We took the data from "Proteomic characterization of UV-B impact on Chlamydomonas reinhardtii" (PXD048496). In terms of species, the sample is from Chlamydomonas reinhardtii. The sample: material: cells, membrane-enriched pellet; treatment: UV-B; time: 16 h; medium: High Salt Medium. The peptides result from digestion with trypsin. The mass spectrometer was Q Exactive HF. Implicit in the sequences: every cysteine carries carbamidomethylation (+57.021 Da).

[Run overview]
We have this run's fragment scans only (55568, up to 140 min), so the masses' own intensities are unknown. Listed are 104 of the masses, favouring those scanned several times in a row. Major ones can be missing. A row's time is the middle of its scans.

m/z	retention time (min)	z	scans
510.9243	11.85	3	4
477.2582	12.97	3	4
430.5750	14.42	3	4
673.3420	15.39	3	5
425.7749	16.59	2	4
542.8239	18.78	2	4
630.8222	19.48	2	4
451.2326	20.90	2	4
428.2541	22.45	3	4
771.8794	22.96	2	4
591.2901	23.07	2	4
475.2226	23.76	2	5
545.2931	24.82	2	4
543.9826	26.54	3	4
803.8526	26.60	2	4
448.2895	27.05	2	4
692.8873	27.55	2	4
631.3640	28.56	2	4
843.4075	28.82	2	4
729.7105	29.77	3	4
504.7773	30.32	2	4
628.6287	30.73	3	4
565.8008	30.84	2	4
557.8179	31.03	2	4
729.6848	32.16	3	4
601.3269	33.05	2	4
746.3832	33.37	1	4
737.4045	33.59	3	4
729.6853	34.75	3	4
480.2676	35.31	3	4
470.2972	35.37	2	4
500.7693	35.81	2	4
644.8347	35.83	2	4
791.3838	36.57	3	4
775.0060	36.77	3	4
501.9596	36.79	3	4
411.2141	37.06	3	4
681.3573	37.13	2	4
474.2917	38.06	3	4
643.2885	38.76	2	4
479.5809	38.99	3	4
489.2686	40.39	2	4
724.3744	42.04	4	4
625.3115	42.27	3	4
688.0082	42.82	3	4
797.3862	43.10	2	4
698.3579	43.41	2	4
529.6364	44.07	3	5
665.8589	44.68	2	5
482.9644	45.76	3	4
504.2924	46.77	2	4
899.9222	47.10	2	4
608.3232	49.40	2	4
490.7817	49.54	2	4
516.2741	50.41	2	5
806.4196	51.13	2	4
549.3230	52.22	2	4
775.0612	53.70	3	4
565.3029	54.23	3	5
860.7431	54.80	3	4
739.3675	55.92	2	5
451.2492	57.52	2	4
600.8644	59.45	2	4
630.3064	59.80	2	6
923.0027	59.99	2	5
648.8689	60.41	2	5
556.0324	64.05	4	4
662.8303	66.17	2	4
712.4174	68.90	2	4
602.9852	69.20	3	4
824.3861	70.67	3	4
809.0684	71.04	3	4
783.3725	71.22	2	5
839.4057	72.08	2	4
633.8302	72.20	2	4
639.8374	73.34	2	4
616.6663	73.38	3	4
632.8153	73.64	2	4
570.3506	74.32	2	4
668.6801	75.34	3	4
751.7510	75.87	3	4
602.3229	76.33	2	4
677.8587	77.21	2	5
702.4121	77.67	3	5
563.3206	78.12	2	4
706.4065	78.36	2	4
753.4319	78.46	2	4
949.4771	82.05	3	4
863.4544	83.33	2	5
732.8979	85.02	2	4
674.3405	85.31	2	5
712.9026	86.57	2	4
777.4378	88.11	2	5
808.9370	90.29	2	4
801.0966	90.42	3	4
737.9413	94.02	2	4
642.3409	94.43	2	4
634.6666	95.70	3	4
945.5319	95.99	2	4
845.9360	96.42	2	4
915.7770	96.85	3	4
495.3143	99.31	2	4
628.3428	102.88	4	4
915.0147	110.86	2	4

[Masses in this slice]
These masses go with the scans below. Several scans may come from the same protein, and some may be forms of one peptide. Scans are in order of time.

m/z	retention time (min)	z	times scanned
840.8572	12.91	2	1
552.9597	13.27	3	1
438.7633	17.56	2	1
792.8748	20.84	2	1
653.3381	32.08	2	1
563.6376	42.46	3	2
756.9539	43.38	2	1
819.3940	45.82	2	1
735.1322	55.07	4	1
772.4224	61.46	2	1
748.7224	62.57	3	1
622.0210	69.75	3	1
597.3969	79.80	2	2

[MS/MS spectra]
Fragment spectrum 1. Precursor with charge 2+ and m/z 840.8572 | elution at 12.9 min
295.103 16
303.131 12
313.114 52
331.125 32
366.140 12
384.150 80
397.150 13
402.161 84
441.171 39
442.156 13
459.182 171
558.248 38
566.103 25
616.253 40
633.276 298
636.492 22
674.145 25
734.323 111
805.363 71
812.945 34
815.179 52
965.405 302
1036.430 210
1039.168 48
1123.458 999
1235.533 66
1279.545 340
Peak identities:
633.276 y5
734.323 y6
805.363 y7
965.405 y8
1036.430 y9
1123.458 y10
1279.545 y12
331.125 b3
402.161 b4
459.182 b5
558.248 b6
616.253 y5-NH3
313.114 b3-H2O
384.150 b4-H2O
441.171 b5-H2O
442.156 b5-NH3
303.131 a3
Sequence: (+27.99)-TNSAGVSACATPSNCR
Certainty: 0.85
Other candidates: none found
Source protein: Uncharacterized protein (CHLRE_09g392867v5, A0A2K3DCH9)

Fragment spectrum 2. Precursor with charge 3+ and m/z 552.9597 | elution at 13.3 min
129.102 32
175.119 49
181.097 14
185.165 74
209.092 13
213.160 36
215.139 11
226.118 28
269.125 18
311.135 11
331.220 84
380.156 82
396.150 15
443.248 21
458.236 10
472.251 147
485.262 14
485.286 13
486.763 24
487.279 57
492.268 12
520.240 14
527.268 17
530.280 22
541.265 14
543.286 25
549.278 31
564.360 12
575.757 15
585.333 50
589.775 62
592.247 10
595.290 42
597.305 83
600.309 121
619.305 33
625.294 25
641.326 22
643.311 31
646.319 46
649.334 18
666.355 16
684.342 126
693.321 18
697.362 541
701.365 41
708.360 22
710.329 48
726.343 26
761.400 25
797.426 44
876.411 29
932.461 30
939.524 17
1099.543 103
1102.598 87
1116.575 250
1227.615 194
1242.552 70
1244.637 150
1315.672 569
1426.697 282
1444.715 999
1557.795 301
Peak identities:
175.119 y1
331.220 y2
701.365 y6
443.248 y8^2+
486.763 y9^2+
530.280 y10^2+
1116.575 y11
1244.637 y12
1315.672 y13
1444.715 y14
1557.795 y15
213.160 b2
597.305 y5-NH3
684.342 y6-NH3
797.426 y7-NH3
1099.543 y11-NH3
1227.615 y12-NH3
649.334 y13-H2O^2+
1426.697 y14-H2O
185.165 a2
Sequence: VLEAQGSSALSPADRR
Certainty: 0.99
Other candidates: none found
Source protein: Uncharacterized protein (CHLRE_13g563150v5, A8HR93)

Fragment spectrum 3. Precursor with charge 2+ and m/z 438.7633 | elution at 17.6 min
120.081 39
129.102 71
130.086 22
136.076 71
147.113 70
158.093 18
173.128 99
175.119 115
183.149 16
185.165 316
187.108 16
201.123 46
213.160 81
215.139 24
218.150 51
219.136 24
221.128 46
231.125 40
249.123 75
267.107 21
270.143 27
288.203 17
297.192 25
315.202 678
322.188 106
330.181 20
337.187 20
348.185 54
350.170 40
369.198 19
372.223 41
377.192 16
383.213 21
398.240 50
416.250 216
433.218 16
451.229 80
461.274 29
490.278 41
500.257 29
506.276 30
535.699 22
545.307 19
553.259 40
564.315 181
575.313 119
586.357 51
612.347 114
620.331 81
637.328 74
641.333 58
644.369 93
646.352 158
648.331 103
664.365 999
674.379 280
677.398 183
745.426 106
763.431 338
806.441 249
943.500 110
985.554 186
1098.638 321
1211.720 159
Peak identities:
147.113 y1
218.150 y2
315.202 y3
416.250 y4
664.365 y6
763.431 y7
213.160 b2
461.274 b4
129.102 y1-H2O
130.086 y1-NH3
201.123 y2-NH3
297.192 y3-H2O
398.240 y4-H2O
545.307 y5-H2O
646.352 y6-H2O
745.426 y7-H2O
185.165 a2
221.128 TF-CO internal
249.123 TF internal
270.143 TPA internal
350.170 TFT internal
120.081 immonium F
Sequence: IVTFTPAK
Certainty: 0.99
Other candidates: none found
Source protein: Uncharacterized protein (CHLRE_09g392867v5, A0A2K3DCH9)
Probable second peptide in the scan: VLIANRGEIAVR/3 at m/z 437.60, with y1 175.119, y6 644.369, y9 985.554, y10 1098.638, y11 1211.720

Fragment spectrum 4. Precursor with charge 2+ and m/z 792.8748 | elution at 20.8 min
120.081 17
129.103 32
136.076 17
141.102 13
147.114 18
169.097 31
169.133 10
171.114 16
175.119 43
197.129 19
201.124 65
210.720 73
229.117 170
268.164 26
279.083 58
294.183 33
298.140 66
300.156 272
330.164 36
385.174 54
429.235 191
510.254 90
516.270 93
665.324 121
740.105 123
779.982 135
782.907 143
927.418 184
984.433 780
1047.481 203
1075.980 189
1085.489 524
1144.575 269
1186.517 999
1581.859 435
Peak identities:
147.114 y1
294.183 y2
510.254 y4
927.418 y9
984.433 y10
1085.489 y11
1186.517 y12
229.117 b2
300.156 b3
129.103 y1-H2O
201.124 a2
171.114 AV internal
120.081 immonium F
Sequence: DLAVTTGGSGSESEFK
Certainty: 0.99
Other candidates: none found
Source protein: WD repeat-containing protein 75 second beta-propeller domain-containing protein (CHLRE_04g215350v5, A0A2K3DTS3)

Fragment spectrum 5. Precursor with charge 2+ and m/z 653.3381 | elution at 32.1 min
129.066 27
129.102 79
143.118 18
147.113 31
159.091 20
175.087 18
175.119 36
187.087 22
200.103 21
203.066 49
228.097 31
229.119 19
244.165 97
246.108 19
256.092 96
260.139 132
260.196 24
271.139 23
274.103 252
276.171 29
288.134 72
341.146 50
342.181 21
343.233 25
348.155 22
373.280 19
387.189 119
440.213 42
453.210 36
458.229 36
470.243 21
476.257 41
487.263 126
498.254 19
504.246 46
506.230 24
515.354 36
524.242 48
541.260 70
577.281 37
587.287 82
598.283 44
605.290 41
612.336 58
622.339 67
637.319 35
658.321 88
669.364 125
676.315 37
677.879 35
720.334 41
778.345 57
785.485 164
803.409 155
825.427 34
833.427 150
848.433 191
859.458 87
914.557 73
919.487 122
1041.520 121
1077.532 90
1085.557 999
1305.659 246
Peak identities:
147.113 y1
244.165 y2
343.233 y3
919.487 y9
203.066 b2
274.103 b3
387.189 b4
458.229 b5
129.102 y1-H2O
256.092 b3-H2O
440.213 b5-H2O
541.260 b6-H2O
598.283 b7-H2O
246.108 a3
1305.659 parent
Sequence: (+27.99)-SSALATGPSYVPK
Certainty: 0.85
Other candidates: none found
Source protein: Uncharacterized protein (CHLRE_09g392867v5, A0A2K3DCH9)

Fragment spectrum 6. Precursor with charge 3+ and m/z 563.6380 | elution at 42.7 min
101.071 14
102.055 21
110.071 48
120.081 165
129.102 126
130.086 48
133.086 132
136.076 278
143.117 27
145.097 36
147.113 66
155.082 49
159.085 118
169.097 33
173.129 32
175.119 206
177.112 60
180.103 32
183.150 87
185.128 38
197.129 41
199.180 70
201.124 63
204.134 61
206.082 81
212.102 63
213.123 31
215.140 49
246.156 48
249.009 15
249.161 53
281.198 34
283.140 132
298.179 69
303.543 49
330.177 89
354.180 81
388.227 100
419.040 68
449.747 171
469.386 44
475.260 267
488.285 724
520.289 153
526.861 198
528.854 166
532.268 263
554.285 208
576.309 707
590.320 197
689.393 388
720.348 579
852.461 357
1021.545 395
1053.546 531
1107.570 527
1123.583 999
Peak identities:
175.119 y1
246.156 y2
388.227 y4
475.260 y5
576.309 y6
689.393 y7
852.461 y8
1107.570 y11
554.285 y11^2+
212.102 b3-H2O
283.140 b4-H2O
354.180 b5-H2O
101.071 a2
136.076 immonium Y
Sequence: AGTAAPISPAYLTSAAAR
Certainty: 0.90
Other candidates: none found
Source protein: Uncharacterized protein (CHLRE_09g392867v5, A0A2K3DCH9)

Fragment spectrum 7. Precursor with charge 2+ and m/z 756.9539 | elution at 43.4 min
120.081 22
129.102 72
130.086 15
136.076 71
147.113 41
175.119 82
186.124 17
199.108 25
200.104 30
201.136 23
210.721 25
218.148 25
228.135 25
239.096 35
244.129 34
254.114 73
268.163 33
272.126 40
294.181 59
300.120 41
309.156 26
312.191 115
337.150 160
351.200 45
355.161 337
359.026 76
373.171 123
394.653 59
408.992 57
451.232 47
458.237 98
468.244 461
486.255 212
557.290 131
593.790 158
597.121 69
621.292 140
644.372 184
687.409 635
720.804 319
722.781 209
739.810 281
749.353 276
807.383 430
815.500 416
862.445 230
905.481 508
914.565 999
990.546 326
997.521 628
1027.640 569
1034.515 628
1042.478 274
Peak identities:
147.113 y1
218.148 y2
687.409 y7
815.500 y8
914.565 y9
1027.640 y10
272.126 b3
373.171 b4
486.255 b5
129.102 y1-H2O
130.086 y1-NH3
254.114 b3-H2O
355.161 b4-H2O
468.244 b5-H2O
244.129 a3
294.181 PTI-H2O internal
312.191 PTI internal
Sequence: (+27.99)-VGSTLIVKPTIASAK
Certainty: 0.90
Other candidates: none found
Source protein: Uncharacterized protein (CHLRE_09g392867v5, A0A2K3DCH9)

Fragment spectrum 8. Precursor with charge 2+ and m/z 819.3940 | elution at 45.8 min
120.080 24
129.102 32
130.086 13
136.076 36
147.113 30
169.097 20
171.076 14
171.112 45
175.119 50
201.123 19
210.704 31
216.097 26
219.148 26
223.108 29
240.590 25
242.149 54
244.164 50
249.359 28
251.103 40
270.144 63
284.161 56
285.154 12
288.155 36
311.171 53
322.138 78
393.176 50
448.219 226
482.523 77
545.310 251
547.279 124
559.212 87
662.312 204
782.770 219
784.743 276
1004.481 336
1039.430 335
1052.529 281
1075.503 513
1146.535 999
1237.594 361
Peak identities:
147.113 y1
448.219 y3
662.312 y5
1075.503 y10
1146.535 y11
171.112 b2
242.149 b3
129.102 y1-H2O
130.086 y1-NH3
311.171 b4-H2O
216.097 GAS internal
223.108 SY-CO internal
251.103 SY internal
322.138 ASY internal
393.176 ASYA internal
136.076 immonium Y
Sequence: LGASYAAGDAVDVWDK
Certainty: 0.99
Other candidates: none found
Source protein: Uncharacterized protein (CHLRE_09g392867v5, A0A2K3DCH9)

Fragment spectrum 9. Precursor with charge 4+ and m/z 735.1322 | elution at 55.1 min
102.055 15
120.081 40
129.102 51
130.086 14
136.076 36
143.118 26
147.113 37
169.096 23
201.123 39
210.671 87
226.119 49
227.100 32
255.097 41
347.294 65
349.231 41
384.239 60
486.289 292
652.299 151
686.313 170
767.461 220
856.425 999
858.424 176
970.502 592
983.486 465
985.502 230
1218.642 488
Peak identities:
147.113 y1
486.289 y4
767.461 y7
384.239 y7^2+
686.313 b7
856.425 b9
129.102 y1-H2O
130.086 y1-NH3
169.096 b2-NH3
102.055 immonium E
Sequence: KGEGQGEIGIEGTAIEEADKGTPALPELK
Certainty: 0.60
Other candidates: none found
Source protein: PCI domain-containing protein (CHLRE_14g632775v5, A0A2K3CYU3), if the peptide is right

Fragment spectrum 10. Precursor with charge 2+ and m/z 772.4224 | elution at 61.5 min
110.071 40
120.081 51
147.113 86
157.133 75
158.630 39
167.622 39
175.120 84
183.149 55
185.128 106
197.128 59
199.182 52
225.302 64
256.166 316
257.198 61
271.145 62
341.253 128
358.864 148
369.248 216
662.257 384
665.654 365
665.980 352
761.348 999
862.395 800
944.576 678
Peak identities:
147.113 y1
761.348 y6
862.395 y7
185.128 b2
256.166 b3
369.248 b4
157.133 a2
341.253 a4
Sequence: LAAILSLTPEQMEK
Certainty: 0.90
Other candidates: none found
Source protein: PCI domain-containing protein (CHLRE_14g632775v5, A0A2K3CYU3)

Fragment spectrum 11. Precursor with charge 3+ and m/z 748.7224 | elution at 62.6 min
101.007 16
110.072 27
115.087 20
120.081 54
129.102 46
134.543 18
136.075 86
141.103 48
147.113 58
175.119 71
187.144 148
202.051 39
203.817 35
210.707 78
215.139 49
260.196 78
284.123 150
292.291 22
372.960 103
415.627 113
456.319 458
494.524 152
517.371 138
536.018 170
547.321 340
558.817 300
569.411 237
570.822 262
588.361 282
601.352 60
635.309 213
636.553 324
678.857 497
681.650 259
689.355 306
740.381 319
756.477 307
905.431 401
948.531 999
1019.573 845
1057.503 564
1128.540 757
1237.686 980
Peak identities:
147.113 y1
260.196 y2
456.319 y4
569.411 y5
948.531 y8
1019.573 y9
558.817 y10^2+
1057.503 b10
1128.540 b11
129.102 y1-H2O
284.123 PAD internal
110.072 immonium H
136.075 immonium Y
Sequence: SLYEAHLEGGAPADTYLPVLK
Certainty: 0.90
Other candidates: none found
Source protein: PCI domain-containing protein (CHLRE_14g632775v5, A0A2K3CYU3)

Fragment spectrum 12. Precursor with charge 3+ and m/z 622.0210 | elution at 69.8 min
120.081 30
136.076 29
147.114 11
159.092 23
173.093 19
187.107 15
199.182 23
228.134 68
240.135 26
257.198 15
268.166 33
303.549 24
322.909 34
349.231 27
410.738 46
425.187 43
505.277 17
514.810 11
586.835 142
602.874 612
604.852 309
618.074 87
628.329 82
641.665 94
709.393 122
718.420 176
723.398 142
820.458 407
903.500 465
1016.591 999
Peak identities:
147.114 y1
723.398 y7
820.458 y8
410.738 y8^2+
173.093 b2
628.329 b7-H2O
120.081 immonium F
Sequence: ATSTSVVVVSLPAASTFVK
Certainty: 0.60
Other candidates: none found
Source protein: Uncharacterized protein (CHLRE_09g392867v5, A0A2K3DCH9), if the peptide is right

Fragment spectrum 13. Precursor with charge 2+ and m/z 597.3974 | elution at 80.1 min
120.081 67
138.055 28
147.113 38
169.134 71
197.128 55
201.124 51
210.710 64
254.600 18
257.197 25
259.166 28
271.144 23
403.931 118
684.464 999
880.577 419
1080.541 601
Peak identities:
147.113 y1
684.464 y6
880.577 y8
201.124 b2
169.134 PV-CO internal
197.128 PV internal
Sequence: VTLPVPITLIK
Certainty: 0.90
Other candidates: none found
Source protein: Uncharacterized protein (CHLRE_09g392867v5, A0A2K3DCH9)

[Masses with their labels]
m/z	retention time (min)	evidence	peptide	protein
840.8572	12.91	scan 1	(+27.99)-TNSAGVSACATPSNCR	Uncharacterized protein (A0A2K3DCH9)
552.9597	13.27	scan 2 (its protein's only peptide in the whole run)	VLEAQGSSALSPADRR	Uncharacterized protein (A8HR93) (rests on one peptide)
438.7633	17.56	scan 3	IVTFTPAK	Uncharacterized protein (A0A2K3DCH9)
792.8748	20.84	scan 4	DLAVTTGGSGSESEFK	WD repeat-containing protein 75 second beta-propeller domain-containing protein (A0A2K3DTS3)
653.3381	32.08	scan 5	(+27.99)-SSALATGPSYVPK	Uncharacterized protein (A0A2K3DCH9)
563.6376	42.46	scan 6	AGTAAPISPAYLTSAAAR	Uncharacterized protein (A0A2K3DCH9)
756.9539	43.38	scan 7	(+27.99)-VGSTLIVKPTIASAK	Uncharacterized protein (A0A2K3DCH9)
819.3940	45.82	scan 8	LGASYAAGDAVDVWDK	Uncharacterized protein (A0A2K3DCH9)
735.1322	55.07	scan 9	KGEGQGEIGIEGTAIEEADKGTPALPELK (uncertain)	PCI domain-containing protein (A0A2K3CYU3), if the peptide is right
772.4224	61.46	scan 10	LAAILSLTPEQMEK	PCI domain-containing protein (A0A2K3CYU3)
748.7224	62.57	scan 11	SLYEAHLEGGAPADTYLPVLK	PCI domain-containing protein (A0A2K3CYU3)
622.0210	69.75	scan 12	ATSTSVVVVSLPAASTFVK (uncertain)	Uncharacterized protein (A0A2K3DCH9), if the peptide is right
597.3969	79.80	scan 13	VTLPVPITLIK	Uncharacterized protein (A0A2K3DCH9)

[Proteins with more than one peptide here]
- Scans 1, 3, 5, 6, 7, 8 and 13: 7 peptides of Uncharacterized protein (CHLRE_09g392867v5, A0A2K3DCH9). These scans cover residues 1355-1372, 1491-1501, 2641-2656, 2680-2695, 3026-3033, 3196-3210 and 3744-3756 of its 4389 residues. Scan 12 may belong here too.
- Scans 10 and 11: 2 peptides of PCI domain-containing protein (CHLRE_14g632775v5, A0A2K3CYU3). These scans cover residues 281-301 and 412-425 of its 494 residues. Scan 9 may belong here too.